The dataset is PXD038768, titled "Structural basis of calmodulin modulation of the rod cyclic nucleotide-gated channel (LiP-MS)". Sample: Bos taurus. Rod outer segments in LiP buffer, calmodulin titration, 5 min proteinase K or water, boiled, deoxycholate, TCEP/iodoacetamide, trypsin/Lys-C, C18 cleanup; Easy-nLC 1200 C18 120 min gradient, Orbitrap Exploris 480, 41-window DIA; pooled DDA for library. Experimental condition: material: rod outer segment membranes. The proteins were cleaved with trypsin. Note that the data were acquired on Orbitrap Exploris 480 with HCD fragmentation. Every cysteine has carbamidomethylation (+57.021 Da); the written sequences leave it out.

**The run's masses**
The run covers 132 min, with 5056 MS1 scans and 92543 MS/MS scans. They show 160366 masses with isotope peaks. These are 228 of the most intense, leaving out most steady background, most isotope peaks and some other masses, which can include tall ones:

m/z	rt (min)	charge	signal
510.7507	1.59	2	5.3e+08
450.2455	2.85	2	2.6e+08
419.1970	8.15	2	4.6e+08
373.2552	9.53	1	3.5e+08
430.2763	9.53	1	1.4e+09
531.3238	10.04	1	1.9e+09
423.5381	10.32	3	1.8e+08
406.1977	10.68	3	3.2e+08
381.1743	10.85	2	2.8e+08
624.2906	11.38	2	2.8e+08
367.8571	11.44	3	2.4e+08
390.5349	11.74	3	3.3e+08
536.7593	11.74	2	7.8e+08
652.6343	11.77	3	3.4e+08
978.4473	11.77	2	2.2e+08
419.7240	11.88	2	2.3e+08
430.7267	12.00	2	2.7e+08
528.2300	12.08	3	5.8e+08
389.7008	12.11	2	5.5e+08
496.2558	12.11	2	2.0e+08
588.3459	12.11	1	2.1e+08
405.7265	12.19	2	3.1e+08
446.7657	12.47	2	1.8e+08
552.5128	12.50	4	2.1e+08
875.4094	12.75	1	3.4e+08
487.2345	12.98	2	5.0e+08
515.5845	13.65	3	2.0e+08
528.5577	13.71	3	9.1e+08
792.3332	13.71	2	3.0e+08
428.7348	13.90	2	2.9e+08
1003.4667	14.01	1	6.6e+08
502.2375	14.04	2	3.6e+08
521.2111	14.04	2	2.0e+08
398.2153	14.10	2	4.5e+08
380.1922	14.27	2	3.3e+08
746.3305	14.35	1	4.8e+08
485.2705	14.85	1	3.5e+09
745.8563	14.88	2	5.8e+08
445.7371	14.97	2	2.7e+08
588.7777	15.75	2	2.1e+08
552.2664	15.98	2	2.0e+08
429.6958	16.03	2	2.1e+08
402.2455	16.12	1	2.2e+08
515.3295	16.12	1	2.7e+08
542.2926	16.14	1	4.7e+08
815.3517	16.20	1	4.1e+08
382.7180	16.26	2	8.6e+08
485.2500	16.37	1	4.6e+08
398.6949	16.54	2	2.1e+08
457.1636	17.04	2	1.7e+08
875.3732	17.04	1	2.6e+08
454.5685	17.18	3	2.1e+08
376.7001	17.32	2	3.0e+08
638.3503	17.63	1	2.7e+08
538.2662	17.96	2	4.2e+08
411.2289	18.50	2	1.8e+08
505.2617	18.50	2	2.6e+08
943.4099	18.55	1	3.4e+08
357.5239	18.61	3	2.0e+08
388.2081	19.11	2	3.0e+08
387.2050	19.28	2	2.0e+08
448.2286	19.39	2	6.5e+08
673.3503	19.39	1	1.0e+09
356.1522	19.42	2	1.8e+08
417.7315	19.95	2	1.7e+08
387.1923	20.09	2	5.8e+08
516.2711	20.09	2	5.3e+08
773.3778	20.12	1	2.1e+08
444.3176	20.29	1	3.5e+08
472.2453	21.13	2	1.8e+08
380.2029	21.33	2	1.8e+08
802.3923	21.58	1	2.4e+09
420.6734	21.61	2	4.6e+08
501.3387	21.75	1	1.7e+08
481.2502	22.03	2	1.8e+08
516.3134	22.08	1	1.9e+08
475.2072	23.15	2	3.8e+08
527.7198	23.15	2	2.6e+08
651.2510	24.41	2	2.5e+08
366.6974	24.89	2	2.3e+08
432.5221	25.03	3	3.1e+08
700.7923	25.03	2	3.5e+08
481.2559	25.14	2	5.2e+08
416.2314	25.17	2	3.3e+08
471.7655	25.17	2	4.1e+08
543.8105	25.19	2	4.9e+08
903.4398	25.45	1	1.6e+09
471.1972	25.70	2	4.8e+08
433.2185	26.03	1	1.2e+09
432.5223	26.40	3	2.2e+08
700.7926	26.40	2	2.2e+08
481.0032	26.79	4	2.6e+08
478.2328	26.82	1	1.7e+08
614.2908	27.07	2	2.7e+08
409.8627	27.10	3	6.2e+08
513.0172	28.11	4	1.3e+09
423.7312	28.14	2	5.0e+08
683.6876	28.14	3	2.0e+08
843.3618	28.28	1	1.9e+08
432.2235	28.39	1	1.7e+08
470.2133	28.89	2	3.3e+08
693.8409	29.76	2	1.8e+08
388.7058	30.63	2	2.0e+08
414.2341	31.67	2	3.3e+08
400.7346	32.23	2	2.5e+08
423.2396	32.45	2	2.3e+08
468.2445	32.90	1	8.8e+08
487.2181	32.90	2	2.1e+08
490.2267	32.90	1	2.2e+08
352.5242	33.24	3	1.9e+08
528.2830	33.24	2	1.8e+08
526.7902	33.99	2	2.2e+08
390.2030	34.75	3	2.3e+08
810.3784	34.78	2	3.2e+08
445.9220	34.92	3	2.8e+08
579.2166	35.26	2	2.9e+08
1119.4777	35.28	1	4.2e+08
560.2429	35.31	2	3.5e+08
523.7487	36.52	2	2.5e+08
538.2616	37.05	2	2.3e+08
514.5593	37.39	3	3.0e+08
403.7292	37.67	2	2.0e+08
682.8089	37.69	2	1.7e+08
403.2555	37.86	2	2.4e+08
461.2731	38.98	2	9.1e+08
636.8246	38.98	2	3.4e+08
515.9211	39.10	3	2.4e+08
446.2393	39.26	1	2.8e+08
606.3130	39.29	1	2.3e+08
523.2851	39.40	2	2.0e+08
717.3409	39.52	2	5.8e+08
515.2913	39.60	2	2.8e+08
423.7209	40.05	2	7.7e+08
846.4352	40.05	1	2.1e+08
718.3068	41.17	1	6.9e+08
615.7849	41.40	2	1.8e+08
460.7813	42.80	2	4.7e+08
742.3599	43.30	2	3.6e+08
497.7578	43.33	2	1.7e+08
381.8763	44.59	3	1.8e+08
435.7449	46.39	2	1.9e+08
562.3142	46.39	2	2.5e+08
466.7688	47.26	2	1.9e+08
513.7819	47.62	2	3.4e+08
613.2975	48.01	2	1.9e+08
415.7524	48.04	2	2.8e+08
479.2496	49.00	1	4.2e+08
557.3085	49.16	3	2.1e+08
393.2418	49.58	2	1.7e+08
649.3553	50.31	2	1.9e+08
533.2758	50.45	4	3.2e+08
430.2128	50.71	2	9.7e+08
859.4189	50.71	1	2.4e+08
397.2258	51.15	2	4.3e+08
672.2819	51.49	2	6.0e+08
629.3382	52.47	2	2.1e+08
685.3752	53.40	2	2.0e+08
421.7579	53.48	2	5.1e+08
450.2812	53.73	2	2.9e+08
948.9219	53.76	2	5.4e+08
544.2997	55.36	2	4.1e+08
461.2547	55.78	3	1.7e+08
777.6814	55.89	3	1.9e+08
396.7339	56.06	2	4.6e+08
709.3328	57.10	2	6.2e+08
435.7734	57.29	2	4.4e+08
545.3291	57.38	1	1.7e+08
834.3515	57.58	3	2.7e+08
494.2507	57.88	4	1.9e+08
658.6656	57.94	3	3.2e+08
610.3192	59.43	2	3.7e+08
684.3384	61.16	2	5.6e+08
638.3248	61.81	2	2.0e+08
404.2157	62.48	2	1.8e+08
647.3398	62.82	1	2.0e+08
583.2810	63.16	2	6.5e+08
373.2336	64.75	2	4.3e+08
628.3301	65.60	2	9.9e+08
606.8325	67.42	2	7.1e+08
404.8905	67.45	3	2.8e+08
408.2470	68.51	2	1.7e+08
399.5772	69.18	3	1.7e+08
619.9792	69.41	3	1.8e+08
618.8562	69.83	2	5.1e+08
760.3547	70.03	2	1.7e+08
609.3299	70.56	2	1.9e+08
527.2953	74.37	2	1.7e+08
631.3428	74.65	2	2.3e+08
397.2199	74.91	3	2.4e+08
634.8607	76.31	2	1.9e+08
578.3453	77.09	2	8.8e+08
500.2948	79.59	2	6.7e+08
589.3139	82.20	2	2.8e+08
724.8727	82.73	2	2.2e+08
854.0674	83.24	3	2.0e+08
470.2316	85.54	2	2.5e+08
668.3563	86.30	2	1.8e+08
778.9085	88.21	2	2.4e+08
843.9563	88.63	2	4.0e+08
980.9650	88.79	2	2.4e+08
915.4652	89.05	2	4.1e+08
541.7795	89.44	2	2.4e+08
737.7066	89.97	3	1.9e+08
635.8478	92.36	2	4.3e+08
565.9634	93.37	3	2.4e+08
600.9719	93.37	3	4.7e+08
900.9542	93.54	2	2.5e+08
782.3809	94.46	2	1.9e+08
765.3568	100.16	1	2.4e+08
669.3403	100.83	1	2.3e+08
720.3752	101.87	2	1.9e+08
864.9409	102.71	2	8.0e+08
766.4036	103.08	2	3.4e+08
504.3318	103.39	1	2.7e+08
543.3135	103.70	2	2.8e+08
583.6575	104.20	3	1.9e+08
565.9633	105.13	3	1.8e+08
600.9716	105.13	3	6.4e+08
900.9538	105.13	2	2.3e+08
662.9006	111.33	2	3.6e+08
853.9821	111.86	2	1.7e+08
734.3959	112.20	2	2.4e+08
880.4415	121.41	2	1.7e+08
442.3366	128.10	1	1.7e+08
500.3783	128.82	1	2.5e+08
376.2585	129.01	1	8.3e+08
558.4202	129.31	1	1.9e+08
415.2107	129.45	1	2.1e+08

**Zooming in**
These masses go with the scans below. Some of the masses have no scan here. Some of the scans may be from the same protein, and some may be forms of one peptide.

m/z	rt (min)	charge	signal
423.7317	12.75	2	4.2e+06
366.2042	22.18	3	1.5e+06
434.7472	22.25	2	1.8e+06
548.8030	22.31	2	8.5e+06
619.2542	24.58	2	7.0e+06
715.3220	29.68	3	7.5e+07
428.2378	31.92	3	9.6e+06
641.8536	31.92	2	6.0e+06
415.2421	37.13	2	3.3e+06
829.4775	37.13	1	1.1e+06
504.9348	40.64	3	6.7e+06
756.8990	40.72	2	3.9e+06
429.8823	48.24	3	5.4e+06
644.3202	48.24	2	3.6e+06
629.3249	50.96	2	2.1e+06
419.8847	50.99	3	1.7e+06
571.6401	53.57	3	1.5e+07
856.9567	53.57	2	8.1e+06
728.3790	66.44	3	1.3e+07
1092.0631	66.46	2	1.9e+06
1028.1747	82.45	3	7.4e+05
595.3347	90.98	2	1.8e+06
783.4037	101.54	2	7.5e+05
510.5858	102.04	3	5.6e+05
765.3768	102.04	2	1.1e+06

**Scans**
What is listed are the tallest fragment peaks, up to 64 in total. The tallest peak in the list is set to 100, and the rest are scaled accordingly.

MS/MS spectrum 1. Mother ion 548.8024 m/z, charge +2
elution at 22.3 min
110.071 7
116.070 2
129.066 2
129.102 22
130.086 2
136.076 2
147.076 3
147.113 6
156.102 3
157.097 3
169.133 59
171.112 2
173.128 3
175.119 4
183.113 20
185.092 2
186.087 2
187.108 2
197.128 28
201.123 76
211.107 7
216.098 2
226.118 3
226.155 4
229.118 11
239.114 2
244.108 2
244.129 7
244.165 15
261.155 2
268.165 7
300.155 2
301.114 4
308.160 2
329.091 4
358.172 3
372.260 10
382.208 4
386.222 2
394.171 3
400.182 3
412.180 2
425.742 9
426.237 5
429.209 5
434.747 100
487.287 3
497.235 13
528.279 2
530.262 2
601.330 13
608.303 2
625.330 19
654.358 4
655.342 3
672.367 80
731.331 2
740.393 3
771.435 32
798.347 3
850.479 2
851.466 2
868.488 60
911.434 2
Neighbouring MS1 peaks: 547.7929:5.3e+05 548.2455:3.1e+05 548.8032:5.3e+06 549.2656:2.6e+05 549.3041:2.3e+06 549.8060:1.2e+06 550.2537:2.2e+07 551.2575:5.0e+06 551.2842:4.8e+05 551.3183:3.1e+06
Peak annotations: y1 +K 147.11, y2 +P 244.17, y3 +K 372.26, y4 +D 487.29, y5 +N 601.33, y6 +A 672.37, y7 +V 771.44, y7^2+ 386.22, y8 +P 868.49, y8^2+ 434.75, b2 +EV 229.12, y1-H2O 129.10, y1-NH3 130.09, y2-H2O 226.16, y6-H2O 654.36, y6-NH3 655.34, y8-H2O 850.48, y8-NH3 851.47, y8-H2O^2+ 425.74, y8-NH3^2+ 426.24, b2-H2O 211.11, b3-H2O 308.16, a2 201.12, internal-VP-CO 169.13, internal-VA 171.11, internal-AN 186.09, internal-VP 197.13, internal-DK 244.13, internal-PVA 268.17, internal-AND 301.11, internal-NDK 358.17, internal-PVAN 382.21, internal-VAND 400.18, internal-ANDK 429.21, internal-PVAND 497.24, internal-PVANDK 625.33
Possible peptides: {"EVPVANDKPK": 0.99}
From: Transporter (SLC6A1, A0AAF6DMF8)

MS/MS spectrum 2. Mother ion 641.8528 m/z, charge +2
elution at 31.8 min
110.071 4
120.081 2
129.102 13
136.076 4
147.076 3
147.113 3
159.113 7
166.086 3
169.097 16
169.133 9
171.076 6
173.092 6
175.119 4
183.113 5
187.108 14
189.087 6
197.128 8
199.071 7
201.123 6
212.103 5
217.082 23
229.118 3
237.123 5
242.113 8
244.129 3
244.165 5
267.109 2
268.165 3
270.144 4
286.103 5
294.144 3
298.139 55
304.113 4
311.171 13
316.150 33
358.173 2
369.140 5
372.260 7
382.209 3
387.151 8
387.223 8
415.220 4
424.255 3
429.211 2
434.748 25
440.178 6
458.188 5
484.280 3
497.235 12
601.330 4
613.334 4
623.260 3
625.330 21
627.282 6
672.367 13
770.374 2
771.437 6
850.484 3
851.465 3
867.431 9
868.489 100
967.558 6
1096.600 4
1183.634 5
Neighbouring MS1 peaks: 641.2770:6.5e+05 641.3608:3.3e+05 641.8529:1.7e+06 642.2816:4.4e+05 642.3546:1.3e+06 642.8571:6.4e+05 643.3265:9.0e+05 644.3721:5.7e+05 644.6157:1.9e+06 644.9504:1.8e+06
Against scan 1, the neutral mass is about 186.10 Da heavier. Shared peaks include scan 1's y1, y2, y3, y5, y6, y7, y8 and y8^2+. Moved by the same mass: scan 1's b2 to 415.22 (b4 here).
Peak annotations: y1 +K 147.11, y2 +P 244.17, y3 +K 372.26, y5 +ND 601.33, y6 +A 672.37, y7 +V 771.44, y8 +P 868.49, y8^2+ 434.75, y9 +V 967.56, y9^2+ 484.28, y10 +E 1096.60, y11 +S 1183.63, b2 +VS 187.11, b3 +E 316.15, b4 +V 415.22, y1-H2O 129.10, y8-H2O 850.48, y8-NH3 851.47, b2-H2O 169.10, b3-H2O 298.14, a2 159.11, a4 387.22, internal-VP-CO 169.13, internal-SE-CO 189.09, internal-VP 197.13, internal-SE-H2O 199.07, internal-EV-CO 201.12, internal-SE 217.08, internal-EV 229.12, internal-DK 244.13, internal-PVA 268.17, internal-NDK 358.17, internal-PVAN 382.21, internal-ANDK 429.21, internal-PVAND 497.24, internal-PVANDK 625.33
Possible peptides: {"VSEVPVANDKPK": 0.99}
From: Transporter (SLC6A1, A0AAF6DMF8)

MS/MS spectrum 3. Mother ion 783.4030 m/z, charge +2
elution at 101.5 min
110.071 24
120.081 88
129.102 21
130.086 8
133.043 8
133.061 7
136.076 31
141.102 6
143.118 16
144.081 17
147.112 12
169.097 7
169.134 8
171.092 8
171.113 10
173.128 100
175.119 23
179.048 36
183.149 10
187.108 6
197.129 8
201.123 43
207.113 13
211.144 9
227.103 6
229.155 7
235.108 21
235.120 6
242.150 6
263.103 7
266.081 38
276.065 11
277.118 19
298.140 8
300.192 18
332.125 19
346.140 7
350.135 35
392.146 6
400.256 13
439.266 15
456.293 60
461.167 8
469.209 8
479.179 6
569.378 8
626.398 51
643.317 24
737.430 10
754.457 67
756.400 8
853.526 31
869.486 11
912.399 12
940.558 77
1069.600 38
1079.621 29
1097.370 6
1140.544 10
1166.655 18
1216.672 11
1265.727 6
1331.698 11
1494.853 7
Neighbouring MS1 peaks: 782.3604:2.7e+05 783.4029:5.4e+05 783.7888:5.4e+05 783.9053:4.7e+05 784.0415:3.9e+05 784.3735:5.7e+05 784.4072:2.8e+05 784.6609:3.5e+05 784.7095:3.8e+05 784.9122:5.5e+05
Peak annotations: y1 +R 175.12, y4 +PAL 456.29, y5 +L 569.38, y6 +G 626.40, y7 +Q 754.46, y8 +V 853.53, y9 +S 940.56, y10 +E 1069.60, y11 +F 1216.67, y12 +D 1331.70, b2 +FS 235.11, b3 +D 350.14, y4-NH3 439.27, y7-NH3 737.43, b3-H2O 332.13, a2 207.11, internal-PA-CO 141.10, internal-GL-CO 143.12, internal-PA 169.10, internal-GL 171.11, internal-LP-CO 183.15, internal-SV 187.11, internal-LP 211.14, internal-DF 263.10, internal-FE 277.12, internal-DFE 392.15, internal-SDFE 479.18, imm F 120.08
Possible peptides: {"FSDFESVQGLPALR": 0.99}
From: SCARB2 protein (SCARB2, A6QQP4)

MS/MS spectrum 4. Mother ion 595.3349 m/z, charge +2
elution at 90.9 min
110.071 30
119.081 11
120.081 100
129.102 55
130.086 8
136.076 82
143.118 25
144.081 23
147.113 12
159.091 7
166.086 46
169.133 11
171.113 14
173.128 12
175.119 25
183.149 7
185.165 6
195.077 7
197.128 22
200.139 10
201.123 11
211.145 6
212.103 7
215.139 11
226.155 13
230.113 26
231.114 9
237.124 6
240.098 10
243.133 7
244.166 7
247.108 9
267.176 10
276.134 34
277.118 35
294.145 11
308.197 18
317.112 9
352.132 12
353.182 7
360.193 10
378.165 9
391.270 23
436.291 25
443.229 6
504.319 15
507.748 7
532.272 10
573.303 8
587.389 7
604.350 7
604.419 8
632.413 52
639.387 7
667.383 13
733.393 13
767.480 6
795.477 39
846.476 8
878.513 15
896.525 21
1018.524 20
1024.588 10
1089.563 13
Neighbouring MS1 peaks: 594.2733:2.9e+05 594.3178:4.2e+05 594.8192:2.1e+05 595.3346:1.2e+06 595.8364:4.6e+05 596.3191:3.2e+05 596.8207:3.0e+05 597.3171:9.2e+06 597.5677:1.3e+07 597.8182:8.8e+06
Peak annotations: y1 +F 166.09, y2 +Q 294.15, b2 +KP 226.16, b4 +PL 436.29, b5^2+ +P 267.18, b6 +V 632.41, b7 +Y 795.48, b8 +T 896.53, b9 +Q 1024.59, y2-H2O 276.13, y2-NH3 277.12, y3-NH3 378.17, b6-NH3^2+ 308.20, b8-H2O 878.51, a6 604.42, a7 767.48, internal-PV-CO 169.13, internal-PL-CO 183.15, internal-PV 197.13, internal-PL 211.15, internal-TQ-H2O 212.10, internal-TQ 230.11, internal-PVY 360.19, internal-PPLPV 504.32, internal-PPLPVY 667.38, imm F 120.08, imm Y 136.08
Possible peptides: {"KPPLPVYTQF": 0.99}
From: SCARB2 protein (SCARB2, A6QQP4)

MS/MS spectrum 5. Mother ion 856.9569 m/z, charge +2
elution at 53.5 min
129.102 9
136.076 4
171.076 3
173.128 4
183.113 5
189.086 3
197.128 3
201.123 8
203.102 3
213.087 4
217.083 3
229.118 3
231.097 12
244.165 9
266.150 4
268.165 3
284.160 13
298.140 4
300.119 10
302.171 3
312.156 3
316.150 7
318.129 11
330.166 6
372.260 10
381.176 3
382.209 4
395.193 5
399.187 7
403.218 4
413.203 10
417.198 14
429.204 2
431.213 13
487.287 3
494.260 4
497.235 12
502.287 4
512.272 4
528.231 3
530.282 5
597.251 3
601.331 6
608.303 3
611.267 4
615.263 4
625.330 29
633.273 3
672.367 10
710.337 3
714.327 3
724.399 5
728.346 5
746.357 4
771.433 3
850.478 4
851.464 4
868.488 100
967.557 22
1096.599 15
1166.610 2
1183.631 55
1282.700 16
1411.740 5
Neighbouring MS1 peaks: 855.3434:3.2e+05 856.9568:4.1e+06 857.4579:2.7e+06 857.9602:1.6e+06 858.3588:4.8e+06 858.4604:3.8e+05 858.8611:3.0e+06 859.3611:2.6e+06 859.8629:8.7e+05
Against scan 2, the neutral mass is about 430.21 Da heavier. Shared peaks include scan 2's y3, y5, y6, y7, y8, y9, y10 and y11. Moved by the same mass: that scan's b3 to 746.36 (b7 here).
Peak annotations: y2 +PK 244.17, y3 +K 372.26, y4 +D 487.29, y5 +N 601.33, y6 +A 672.37, y7 +V 771.43, y8 +P 868.49, y9 +V 967.56, y10 +E 1096.60, y11 +S 1183.63, y12 +V 1282.70, y13 +E 1411.74, b2 +IS 201.12, b3 +T 302.17, b4 +E 431.21, b5 +V 530.28, b7 +SE 746.36, y1-H2O 129.10, y8-H2O 850.48, y8-NH3 851.46, y11-NH3 1166.61, b2-H2O 183.11, b3-H2O 284.16, b4-H2O 413.20, b5-H2O 512.27, b7-H2O 728.35, a2 173.13, a4 403.22, a5 502.29, internal-ST-H2O 171.08, internal-ST 189.09, internal-VP 197.13, internal-TE-CO 203.10, internal-TE-H2O 213.09, internal-SE 217.08, internal-EV 229.12, internal-TE 231.10, internal-PVA 268.17, internal-EVS-H2O 298.14, internal-STE-H2O 300.12, internal-TEV-H2O 312.16, internal-EVS 316.15, internal-STE 318.13, internal-TEV 330.17, internal-PVAN 382.21, internal-STEV 417.20, internal-PVAND 497.24, internal-PVANDK 625.33
Possible peptides: {"ISTEVSEVPVANDKPK": 0.99}
From: Transporter (SLC6A1, A0AAF6DMF8)

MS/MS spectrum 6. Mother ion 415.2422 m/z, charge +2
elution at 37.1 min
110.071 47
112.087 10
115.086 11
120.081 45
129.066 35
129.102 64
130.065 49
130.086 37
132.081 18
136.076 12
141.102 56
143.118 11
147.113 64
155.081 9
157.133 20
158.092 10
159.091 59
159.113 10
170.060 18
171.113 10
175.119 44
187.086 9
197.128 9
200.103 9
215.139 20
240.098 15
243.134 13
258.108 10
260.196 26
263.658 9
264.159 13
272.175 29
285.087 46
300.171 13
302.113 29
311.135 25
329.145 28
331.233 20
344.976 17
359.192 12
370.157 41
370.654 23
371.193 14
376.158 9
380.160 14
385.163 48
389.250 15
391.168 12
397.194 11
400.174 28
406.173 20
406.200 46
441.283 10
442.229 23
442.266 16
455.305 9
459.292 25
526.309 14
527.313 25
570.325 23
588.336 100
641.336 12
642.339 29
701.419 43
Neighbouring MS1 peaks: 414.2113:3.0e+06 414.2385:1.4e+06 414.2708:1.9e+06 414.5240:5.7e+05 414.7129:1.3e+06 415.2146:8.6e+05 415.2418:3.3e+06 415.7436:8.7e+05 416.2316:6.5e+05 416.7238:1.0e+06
Peak annotations: y1 +K 147.11, y2 +L 260.20, y3 +A 331.23, y4 +Q 459.29, y5 +E 588.34, y6 +I 701.42, b3 +QIE 371.19, y1-H2O 129.10, y1-NH3 130.09, y4-H2O 441.28, y4-NH3 442.27, y5-H2O 570.33, internal-EQA-H2O 311.14, internal-EQA 329.15, internal-IEQA 442.23
Possible peptides: {"QIEQALK": 0.99}
From: Secretogranin-2 (SCG2, P20616)

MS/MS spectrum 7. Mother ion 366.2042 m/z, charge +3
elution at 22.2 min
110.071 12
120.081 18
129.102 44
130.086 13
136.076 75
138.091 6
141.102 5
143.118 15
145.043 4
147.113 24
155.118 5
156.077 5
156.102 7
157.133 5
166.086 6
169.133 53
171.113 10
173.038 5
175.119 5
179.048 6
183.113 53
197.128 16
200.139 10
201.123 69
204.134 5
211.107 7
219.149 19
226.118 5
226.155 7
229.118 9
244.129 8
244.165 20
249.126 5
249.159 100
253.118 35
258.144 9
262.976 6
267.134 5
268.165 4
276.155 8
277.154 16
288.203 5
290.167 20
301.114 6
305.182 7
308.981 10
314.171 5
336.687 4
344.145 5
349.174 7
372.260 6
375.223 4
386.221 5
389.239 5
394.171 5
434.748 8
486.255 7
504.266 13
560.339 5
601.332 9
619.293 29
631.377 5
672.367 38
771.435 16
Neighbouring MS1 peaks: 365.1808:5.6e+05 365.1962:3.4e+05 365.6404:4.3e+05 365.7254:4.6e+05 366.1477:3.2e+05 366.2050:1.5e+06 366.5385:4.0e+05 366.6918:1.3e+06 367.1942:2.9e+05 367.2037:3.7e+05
Same neutral mass as scan 1, in a different charge state and at about the same time. Shared peaks include scan 1's y1, y2, y3, y5, y6, y7, y7^2+ and y8^2+.
Peak annotations: y1 +K 147.11, y2 +P 244.17, y3 +K 372.26, y5 +ND 601.33, y6 +A 672.37, y6^2+ 336.69, y7 +V 771.44, y7^2+ 386.22, y8^2+ +P 434.75, y8^3+ 290.17, b2 +EV 229.12, y1-H2O 129.10, y1-NH3 130.09, y2-H2O 226.16, b2-H2O 211.11, a2 201.12, internal-PVA 268.17, internal-AND 301.11
Possible peptides: {"EVPVANDKPK": 0.99}
From: Transporter (SLC6A1, A0AAF6DMF8)

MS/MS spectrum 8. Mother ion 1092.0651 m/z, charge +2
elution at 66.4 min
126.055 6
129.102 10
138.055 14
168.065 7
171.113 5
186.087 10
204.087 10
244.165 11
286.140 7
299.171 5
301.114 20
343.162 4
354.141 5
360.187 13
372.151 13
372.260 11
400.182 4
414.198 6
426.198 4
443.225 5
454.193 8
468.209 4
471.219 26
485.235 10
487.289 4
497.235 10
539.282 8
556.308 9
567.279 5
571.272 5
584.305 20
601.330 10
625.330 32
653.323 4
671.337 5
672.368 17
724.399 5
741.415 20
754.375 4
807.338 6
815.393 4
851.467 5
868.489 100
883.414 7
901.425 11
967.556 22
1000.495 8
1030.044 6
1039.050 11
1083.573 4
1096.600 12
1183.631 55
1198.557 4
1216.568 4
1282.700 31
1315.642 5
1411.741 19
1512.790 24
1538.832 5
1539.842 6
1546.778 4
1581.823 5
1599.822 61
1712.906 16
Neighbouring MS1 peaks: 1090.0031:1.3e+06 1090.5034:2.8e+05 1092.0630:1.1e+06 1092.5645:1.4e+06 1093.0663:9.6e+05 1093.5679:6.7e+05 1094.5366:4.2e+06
Relative to scan 5, the neutral mass is about 470.22 Da heavier. The peaks in common include that scan's y5, y6, y8, y9, y10, y11, y12 and y13. Moved by the same mass: that scan's b2 to 671.34 (b7 here), b4 to 901.43 (b9 here), b5 to 1000.50 (b10 here), b7 to 1216.57 (b12 here).
Peak annotations: y2 +PK 244.17, y3 +K 372.26, y4 +D 487.29, y5 +N 601.33, y6 +A 672.37, y8 +PV 868.49, y9 +V 967.56, y10 +E 1096.60, y11 +S 1183.63, y12 +V 1282.70, y13 +E 1411.74, y14 +T 1512.79, y15 +S 1599.82, y16 +I 1712.91, b2 +VA 171.11, b3 +D 286.14, b4 +G 343.16, b5 +Q 471.22, b6 +I 584.31, b7 +S 671.34, b9 +TE 901.43, b10 +V 1000.50, b12 +SE 1216.57, b13 +V 1315.64, y1-H2O 129.10, y8-NH3 851.47, y15-H2O 1581.82, b5-NH3 454.19, b6-NH3 567.28, b7-H2O 653.32, b8-H2O 754.38, b9-H2O 883.41, b12-H2O 1198.56, a5 443.23, a6 556.31, internal-GQ 186.09, internal-GQI 299.17, internal-DGQ 301.11, internal-ADGQ 372.15, internal-VAND 400.18, internal-DGQI 414.20, internal-PVAND 497.24, internal-PVANDK 625.33
Possible peptides: {"VADGQISTEVSEVPVANDKPK": 0.99}
From: Transporter (SLC6A1, A0AAF6DMF8)

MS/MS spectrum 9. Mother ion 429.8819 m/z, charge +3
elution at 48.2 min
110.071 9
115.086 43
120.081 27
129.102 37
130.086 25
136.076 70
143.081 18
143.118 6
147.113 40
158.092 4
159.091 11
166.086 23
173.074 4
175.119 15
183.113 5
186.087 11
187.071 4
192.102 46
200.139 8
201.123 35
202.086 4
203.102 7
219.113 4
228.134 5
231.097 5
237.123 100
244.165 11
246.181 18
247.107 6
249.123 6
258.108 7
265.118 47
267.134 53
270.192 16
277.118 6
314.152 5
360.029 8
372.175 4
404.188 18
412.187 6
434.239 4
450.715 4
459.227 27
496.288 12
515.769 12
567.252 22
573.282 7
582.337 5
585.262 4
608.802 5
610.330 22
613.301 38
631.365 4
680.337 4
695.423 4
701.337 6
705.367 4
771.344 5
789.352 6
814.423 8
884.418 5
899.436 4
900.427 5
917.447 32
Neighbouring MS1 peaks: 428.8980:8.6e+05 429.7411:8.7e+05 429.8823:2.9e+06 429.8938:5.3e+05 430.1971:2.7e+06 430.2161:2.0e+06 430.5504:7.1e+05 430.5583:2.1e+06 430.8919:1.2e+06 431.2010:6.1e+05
Peak annotations: y1 +K 147.11, y3 +TW 434.24, y5 +RD 705.37, y7 +PD 917.45, y7^2+ 459.23, y8^2+ +L 515.77, y9^2+ +D 573.28, y10^2+ +A 608.80, b2 +AA 143.08, b3 +D 258.11, y1-H2O 129.10, y1-NH3 130.09, y7-H2O 899.44, y7-NH3 900.43, y7-NH3^2+ 450.72, a2 115.09, internal-PDRDT 585.26, internal-PDRDTW 771.34, imm W 159.09
Possible peptides: {"AADLPDRDTWK": 0.99}
From: Transporter (SLC6A1, A0AAF6DMF8)
Probable co-eluting peptide: RLPENLYNDR (3+), giving y1 175.12, b2 270.19, y3 404.19, b4 496.29, y4 567.25, b5 610.33, y5 680.34

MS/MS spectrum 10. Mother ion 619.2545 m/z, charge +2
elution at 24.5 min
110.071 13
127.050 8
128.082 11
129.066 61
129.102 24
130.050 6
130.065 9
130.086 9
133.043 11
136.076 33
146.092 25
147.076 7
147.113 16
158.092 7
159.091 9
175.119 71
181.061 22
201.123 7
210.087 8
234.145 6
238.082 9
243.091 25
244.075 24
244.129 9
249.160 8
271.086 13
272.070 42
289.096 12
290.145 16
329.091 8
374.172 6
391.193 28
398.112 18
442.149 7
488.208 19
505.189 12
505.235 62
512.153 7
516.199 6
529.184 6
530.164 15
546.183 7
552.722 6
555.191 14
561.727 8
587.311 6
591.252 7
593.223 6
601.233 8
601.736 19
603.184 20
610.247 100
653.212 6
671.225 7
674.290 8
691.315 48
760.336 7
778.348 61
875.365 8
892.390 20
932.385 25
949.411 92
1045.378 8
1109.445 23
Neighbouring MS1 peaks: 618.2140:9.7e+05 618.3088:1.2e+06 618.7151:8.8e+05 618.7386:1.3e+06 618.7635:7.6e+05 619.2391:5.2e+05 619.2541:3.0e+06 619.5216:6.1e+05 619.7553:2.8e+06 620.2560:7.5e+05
Peak annotations: y1 +R 175.12, y2 +D 290.15, y3 +T 391.19, y4 +N 505.24, y5 +W 691.32, y6 +S 778.35, y7 +N 892.39, y8 +G 949.41, y9 +C 1109.45, b2 +QC 289.10, y1-NH3 158.09, y4-NH3 488.21, y5-NH3 674.29, y6-H2O 760.34, y7-NH3 875.37, y8-NH3 932.39, b2-H2O 271.09, b2-NH3 272.07, b3-NH3 329.09, b4-H2O 442.15, b5-H2O 529.18, b5-NH3 530.16, b9-H2O 1045.38, parent-H2O^2+ 610.25, imm C(cam) 133.04, imm W 159.09
Possible peptides: {"QCGNSWNTDR": 0.99}
From: Transporter (SLC6A1, A0AAF6DMF8)

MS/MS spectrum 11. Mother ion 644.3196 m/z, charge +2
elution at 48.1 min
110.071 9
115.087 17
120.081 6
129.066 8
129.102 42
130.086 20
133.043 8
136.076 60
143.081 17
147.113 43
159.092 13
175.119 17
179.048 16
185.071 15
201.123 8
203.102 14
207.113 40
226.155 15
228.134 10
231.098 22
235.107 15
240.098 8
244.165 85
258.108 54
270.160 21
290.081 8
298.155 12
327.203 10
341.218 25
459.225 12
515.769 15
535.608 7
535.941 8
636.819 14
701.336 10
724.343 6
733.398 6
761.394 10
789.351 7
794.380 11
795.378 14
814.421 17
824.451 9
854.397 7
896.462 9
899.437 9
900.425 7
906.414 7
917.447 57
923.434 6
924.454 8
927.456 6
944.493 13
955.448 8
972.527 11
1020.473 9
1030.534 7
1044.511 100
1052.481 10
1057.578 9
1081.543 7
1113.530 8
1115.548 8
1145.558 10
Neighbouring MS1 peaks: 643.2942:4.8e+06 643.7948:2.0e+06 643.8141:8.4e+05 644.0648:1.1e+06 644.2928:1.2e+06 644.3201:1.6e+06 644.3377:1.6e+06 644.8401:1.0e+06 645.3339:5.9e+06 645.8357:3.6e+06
Same neutral mass as scan 9, in a different charge state and at about the same time. Recurring here: that scan's b2, b3, y1, y7, y7^2+ and y8^2+.
Peak annotations: y1 +K 147.11, y7 917.45, y7^2+ 459.23, y8 +L 1030.53, y8^2+ 515.77, y9 +D 1145.56, b2 +AA 143.08, b3 +D 258.11, b8 854.40, b9 +T 955.45, y1-H2O 129.10, y1-NH3 130.09, y7-H2O 899.44, y7-NH3 900.43, b3-H2O 240.10, a2 115.09, a9 927.46, imm W 159.09
Possible peptides: {"AADLPDRDTWK": 0.99}
From: Transporter (SLC6A1, A0AAF6DMF8)

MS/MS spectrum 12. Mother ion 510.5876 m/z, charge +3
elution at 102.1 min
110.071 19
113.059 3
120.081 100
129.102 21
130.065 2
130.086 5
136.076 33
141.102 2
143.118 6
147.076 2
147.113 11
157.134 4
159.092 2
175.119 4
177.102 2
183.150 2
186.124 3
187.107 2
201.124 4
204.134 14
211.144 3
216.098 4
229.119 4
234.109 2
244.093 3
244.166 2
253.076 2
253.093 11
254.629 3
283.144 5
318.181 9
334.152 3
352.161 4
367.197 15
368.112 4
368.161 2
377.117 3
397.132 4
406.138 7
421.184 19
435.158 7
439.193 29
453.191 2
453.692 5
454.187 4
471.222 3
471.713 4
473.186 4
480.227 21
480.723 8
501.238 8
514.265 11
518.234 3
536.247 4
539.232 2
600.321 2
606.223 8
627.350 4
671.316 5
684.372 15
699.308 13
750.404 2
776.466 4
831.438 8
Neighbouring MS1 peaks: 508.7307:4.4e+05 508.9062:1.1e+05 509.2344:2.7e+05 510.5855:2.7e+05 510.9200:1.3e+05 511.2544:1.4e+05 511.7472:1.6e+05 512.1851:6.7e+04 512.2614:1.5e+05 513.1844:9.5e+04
Peak annotations: y1 +K 147.11, y2 +G 204.13, y3 +Y 367.20, y4 +F 514.27, y5 +L 627.35, y6 +G 684.37, y7 +F 831.44, b2 +HD 253.09, b3 +V 352.16, b4 +S 439.19, b5 +P 536.25, b6 +Y 699.31, y1-H2O 129.10, y1-NH3 130.09, y2-H2O 186.12, y2-NH3 187.11, b3-H2O 334.15, b4-H2O 421.18, b5-H2O 518.23, a6 671.32, internal-FGL 318.18, internal-YFG 368.16, imm H 110.07, imm F 120.08, imm Y 136.08
Possible peptides: {"HDVSPYFGLFYGK": 0.99}
From: SCARB2 protein (SCARB2, A6QQP4)

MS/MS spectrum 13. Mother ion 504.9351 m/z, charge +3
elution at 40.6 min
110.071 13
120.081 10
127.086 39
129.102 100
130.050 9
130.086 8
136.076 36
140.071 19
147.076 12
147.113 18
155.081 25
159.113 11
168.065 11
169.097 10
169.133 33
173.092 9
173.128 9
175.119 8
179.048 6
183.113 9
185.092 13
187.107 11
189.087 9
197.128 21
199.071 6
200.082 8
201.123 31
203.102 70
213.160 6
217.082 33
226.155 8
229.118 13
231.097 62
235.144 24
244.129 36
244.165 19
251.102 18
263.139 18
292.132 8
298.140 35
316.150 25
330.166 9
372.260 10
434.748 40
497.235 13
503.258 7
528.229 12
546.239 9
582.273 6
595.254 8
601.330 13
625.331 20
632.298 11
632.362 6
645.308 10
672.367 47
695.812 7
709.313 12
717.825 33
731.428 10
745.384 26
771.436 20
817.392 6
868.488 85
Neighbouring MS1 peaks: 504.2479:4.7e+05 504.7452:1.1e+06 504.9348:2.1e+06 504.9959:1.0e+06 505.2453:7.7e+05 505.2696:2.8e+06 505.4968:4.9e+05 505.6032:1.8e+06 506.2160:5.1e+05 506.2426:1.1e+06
Relative to scan 5, this peptide measures about 200.12 Da lighter. Recurring here: scan 5's y2, y3, y5, y6, y7 and y8. Shifted by that mass: scan 5's b4 to 231.10 (b2 here), b5 to 330.17 (b3 here), b7 to 546.24 (b5 here).
Peak annotations: y1 +K 147.11, y2 +P 244.17, y3 +K 372.26, y5 +ND 601.33, y6 +A 672.37, y7 +V 771.44, y8 +P 868.49, y8^2+ 434.75, b2 +TE 231.10, b3 +V 330.17, b5 +SE 546.24, b6 +V 645.31, y1-H2O 129.10, y1-NH3 130.09, y2-H2O 226.16, y4-H2O^2+ 235.14, b5-H2O 528.23, a2 203.10, internal-EVS-H2O 298.14, internal-EVS 316.15, internal-PVAND 497.24, internal-PVANDK 625.33
Possible peptides: {"TEVSEVPVANDKPK": 0.99}
From: Transporter (SLC6A1, A0AAF6DMF8)

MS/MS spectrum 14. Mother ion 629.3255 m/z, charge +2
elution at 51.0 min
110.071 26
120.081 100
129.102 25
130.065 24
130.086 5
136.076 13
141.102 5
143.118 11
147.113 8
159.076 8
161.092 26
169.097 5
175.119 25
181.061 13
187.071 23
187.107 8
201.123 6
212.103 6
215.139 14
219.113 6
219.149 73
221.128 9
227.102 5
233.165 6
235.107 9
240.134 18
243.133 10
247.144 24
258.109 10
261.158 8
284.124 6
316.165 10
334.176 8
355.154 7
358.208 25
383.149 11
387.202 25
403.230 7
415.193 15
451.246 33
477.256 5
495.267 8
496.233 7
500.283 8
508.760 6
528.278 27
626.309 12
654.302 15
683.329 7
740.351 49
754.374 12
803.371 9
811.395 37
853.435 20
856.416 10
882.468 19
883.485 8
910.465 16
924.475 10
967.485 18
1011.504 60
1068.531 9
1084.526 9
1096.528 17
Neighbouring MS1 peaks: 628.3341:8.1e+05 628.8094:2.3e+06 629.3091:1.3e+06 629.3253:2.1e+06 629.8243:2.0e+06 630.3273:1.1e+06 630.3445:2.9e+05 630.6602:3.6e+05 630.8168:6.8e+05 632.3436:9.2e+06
Peak annotations: y1 +K 147.11, y2 +N 261.16, y3 +P 358.21, y4 +H 495.27, y5 +M 626.31, y6 +G 683.33, y7 +G 740.35, y8 +I 853.44, y9 +A 924.48, y10 +S 1011.50, b2 +FV 247.14, b3 +S 334.18, y1-H2O 129.10, y1-NH3 130.09, y4-H2O 477.26, b3-H2O 316.17, b4-H2O 387.20, b5-H2O 500.28, a2 219.15, internal-SA 159.08, internal-VS-H2O 169.10, internal-VS 187.11, internal-PN 212.10, internal-GGMH 383.15, imm H 110.07, imm F 120.08
Possible peptides: {"FVSAIGGMHPNK": 0.99}
From: SCARB2 protein (SCARB2, A6QQP4)

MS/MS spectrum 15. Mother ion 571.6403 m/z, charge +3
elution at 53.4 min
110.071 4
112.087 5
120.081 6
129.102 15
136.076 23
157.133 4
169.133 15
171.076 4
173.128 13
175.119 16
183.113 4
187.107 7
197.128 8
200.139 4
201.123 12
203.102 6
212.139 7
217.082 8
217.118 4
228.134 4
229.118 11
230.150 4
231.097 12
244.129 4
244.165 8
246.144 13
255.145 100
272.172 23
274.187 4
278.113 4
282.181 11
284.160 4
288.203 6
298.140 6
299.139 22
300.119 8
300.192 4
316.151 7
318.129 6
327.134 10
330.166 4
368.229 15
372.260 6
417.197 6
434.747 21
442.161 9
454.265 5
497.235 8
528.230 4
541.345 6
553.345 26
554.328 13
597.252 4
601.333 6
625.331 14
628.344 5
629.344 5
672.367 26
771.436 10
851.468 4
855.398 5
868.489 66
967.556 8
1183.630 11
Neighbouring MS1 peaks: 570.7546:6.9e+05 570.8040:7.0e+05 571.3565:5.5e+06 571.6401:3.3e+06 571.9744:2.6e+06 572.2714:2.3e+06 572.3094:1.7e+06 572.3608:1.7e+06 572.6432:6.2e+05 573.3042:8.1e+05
Same neutral mass as scan 5, at another charge and at about the same time. Shared peaks include scan 5's y2, y3, y5, y6, y7, y8, y9 and y11.
Peak annotations: y2 +PK 244.17, y3 +K 372.26, y5 +ND 601.33, y6 +A 672.37, y7 +V 771.44, y8 +P 868.49, y8^2+ 434.75, y9 +V 967.56, y11 +SE 1183.63, b2 +IS 201.12, y1-H2O 129.10, y8-NH3 851.47, b2-H2O 183.11, b3-H2O 284.16, a2 173.13, internal-EVS-H2O 298.14, internal-STE-H2O 300.12, internal-EVS 316.15, internal-STE 318.13, internal-TEV 330.17, internal-STEV 417.20, internal-PVAND 497.24, internal-PVANDK 625.33
Possible peptides: {"ISTEVSEVPVANDKPK": 0.99}
From: Transporter (SLC6A1, A0AAF6DMF8)

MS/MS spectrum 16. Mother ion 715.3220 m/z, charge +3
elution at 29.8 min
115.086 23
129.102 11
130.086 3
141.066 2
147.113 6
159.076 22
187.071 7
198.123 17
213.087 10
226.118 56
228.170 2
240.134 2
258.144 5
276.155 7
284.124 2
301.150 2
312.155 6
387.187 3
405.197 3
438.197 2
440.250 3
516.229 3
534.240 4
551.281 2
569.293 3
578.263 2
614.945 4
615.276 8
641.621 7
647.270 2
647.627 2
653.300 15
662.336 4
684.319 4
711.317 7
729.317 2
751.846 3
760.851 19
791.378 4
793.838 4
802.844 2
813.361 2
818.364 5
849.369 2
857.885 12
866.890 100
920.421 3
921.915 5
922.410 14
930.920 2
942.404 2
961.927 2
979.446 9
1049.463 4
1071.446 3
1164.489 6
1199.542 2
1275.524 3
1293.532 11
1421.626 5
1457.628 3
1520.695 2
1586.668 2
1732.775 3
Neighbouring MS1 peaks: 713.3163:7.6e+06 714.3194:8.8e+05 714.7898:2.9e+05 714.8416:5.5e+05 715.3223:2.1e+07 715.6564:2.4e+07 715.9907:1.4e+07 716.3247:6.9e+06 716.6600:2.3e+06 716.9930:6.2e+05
Peak annotations: y1 +K 147.11, y10 1199.54, y12 +EE 1457.63, y12^2+ 729.32, b14^2+ 849.37, y1-H2O 129.10, y1-NH3 130.09, y16-H2O^2+ 942.40, b3-H2O 312.16
Possible peptides: {"IESQTQEEVRDSKENADK, carrying a potassium ion in place of a proton (+37.956 Da) at an undetermined site": 0.40}
From: Secretogranin-2 (SCG2, P20616), if the peptide is right

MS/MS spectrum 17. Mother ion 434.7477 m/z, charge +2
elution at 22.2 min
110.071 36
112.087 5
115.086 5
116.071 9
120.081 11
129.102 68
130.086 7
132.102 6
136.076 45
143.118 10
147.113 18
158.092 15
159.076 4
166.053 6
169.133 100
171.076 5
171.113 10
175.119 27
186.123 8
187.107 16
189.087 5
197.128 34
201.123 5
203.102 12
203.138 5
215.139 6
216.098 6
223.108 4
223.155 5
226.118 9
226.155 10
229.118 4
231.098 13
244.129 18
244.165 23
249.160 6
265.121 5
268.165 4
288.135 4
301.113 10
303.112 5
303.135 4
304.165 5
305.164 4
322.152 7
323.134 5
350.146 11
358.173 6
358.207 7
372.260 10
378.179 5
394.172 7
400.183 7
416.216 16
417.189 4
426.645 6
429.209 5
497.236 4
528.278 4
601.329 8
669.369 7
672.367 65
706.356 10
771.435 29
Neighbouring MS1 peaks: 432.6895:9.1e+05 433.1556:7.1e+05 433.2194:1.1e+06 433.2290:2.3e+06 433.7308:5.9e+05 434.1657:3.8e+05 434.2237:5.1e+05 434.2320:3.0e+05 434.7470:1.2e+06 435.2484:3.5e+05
Compared with scan 1, this peptide measures about 228.11 Da lighter. Shared peaks include that scan's y1, y2, y3, y5, y6 and y7.
Peak annotations: y1 +K 147.11, y2 +P 244.17, y3 +K 372.26, y5 +ND 601.33, y6 +A 672.37, y7 +V 771.44, b2 +PV 197.13, b3 +A 268.17, b5 +ND 497.24, y1-H2O 129.10, y1-NH3 130.09, y2-H2O 226.16, b6-H2O^2+ 304.17, a2 169.13, internal-AND 301.11, internal-NDK 358.17, internal-VAND 400.18, internal-ANDK 429.21
Possible peptides: {"PVANDKPK": 0.99}
From: Transporter (SLC6A1, A0AAF6DMF8)

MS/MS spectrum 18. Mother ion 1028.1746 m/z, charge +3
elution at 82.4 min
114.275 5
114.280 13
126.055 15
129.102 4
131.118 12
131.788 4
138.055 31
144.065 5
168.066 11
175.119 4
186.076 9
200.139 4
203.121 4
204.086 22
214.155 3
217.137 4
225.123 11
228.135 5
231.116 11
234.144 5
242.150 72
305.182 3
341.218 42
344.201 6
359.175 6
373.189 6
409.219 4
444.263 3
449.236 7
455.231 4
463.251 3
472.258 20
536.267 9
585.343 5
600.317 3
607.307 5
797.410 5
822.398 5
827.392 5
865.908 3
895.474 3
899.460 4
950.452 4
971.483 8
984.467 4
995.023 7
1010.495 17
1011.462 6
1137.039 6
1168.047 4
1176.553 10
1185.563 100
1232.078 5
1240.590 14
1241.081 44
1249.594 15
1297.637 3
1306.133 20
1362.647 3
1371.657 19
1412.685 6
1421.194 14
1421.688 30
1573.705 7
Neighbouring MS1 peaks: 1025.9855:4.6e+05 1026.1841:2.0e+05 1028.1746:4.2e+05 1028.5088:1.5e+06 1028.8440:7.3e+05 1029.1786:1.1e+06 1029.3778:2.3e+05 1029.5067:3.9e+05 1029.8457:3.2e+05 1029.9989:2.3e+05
Peak annotations: y2 +SK 234.14, y3 +A 305.18, y5 +GS 449.24, y5^2+ 225.12, y6 +S 536.27, y7 +A 607.31, y9 +SQ 822.40, y10 +Q 950.45, y12 +PE 1176.55, y16 1573.71, y19^2+ +IVR 971.48, y22^2+ +SED 1137.04, y23^2+ +P 1185.56, y24^2+ +Q 1249.59, y25^2+ +I 1306.13, y26^2+ +M 1371.66, y27^2+ +V 1421.19, b2 +IQ 242.15, b3 +V 341.22, b4 +M 472.26, b5 +I 585.34, y1-H2O 129.10, y8-H2O^2+ 359.18, y24-H2O^2+ 1240.59, y24-NH3^2+ 1241.08, y26-H2O^2+ 1362.65, y27-NH3^2+ 1412.69, b4-NH3 455.23, a2 214.16, a4 444.26, internal-QV-CO 200.14, internal-VM-CO 203.12, internal-QV 228.14, internal-VM 231.12, internal-VMI 344.20, internal-MIQ 373.19, y27^2+ iso1 1421.69
Possible peptides: {"IQVMIQPSEDIVRPENGPEQSQASGSASK": 0.99}
From: Transporter (SLC6A1, A0AAF6DMF8)

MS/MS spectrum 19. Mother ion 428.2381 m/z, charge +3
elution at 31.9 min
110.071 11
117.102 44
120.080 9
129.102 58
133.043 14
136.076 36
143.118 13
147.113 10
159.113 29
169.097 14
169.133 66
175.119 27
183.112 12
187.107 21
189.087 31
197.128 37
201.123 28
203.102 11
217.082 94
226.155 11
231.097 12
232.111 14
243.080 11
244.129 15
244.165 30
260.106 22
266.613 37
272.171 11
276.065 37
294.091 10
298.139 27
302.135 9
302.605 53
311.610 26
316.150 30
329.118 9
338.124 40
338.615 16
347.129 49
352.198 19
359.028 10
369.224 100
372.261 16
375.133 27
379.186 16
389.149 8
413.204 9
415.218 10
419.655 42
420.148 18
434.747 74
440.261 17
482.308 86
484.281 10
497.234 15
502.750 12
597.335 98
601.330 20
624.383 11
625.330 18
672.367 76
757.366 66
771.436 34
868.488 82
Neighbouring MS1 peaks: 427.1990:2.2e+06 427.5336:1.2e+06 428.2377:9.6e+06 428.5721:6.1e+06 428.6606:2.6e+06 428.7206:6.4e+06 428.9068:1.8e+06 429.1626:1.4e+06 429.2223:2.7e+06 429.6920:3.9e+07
The same neutral mass as scan 2, at another charge and at about the same time. Recurring here: that scan's y2, y3, y5, y6, y7, y8, y8^2+ and y9^2+.
Peak annotations: y1 +K 147.11, y2 +P 244.17, y3 +K 372.26, y5 +ND 601.33, y6 +A 672.37, y7 +V 771.44, y8 +P 868.49, y8^2+ 434.75, y9^2+ +V 484.28, b2 +VS 187.11, b3 +E 316.15, b4 +V 415.22, y1-H2O 129.10, y2-H2O 226.16, b2-H2O 169.10, b3-H2O 298.14, a2 159.11, internal-SEVP 413.20, internal-PVAND 497.23, internal-PVANDK 625.33
Possible peptides: {"VSEVPVANDKPK": 0.99}
From: Transporter (SLC6A1, A0AAF6DMF8)

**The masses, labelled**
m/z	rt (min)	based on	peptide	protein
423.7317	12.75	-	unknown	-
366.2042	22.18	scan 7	EVPVANDKPK	SLC6A1
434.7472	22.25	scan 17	PVANDKPK	SLC6A1
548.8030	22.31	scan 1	EVPVANDKPK	SLC6A1
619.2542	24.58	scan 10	QCGNSWNTDR	SLC6A1
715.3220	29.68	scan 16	IESQTQEEVRDSKENADK plus a potassium ion in place of a proton (+37.956 Da), site not determined (only a guess)	SCG2, if the peptide is right
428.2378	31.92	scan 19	VSEVPVANDKPK	SLC6A1
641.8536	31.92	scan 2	VSEVPVANDKPK	SLC6A1
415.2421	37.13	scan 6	QIEQALK	SCG2
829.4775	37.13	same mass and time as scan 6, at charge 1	QIEQALK	SCG2
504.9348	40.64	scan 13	TEVSEVPVANDKPK	SLC6A1
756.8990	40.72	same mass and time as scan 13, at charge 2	TEVSEVPVANDKPK	SLC6A1
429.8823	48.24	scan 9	AADLPDRDTWK	SLC6A1
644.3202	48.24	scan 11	AADLPDRDTWK	SLC6A1
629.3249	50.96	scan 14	FVSAIGGMHPNK	SCARB2
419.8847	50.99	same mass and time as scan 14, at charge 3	FVSAIGGMHPNK	SCARB2
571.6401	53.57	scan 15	ISTEVSEVPVANDKPK	SLC6A1
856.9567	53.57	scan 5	ISTEVSEVPVANDKPK	SLC6A1
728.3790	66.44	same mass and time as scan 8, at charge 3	VADGQISTEVSEVPVANDKPK	SLC6A1
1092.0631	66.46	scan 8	VADGQISTEVSEVPVANDKPK	SLC6A1
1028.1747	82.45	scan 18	IQVMIQPSEDIVRPENGPEQSQASGSASK	SLC6A1
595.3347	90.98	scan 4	KPPLPVYTQF	SCARB2
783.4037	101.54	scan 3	FSDFESVQGLPALR	SCARB2
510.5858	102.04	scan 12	HDVSPYFGLFYGK	SCARB2
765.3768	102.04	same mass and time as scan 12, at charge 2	HDVSPYFGLFYGK	SCARB2

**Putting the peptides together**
- Scans 1, 2, 5, 7, 8, 9, 10, 11, 13, 15, 17, 18 and 19: 9 peptides of Transporter (SLC6A1, A0AAF6DMF8). These scans cover residues 8-28, 38-48, 163-172 and 574-602 of its 606 residues.
- Scans 3, 4, 12 and 14: 4 peptides of SCARB2 protein (SCARB2, A6QQP4). These scans cover residues 55-64, 193-205, 281-294 and 349-360 of its 478 residues.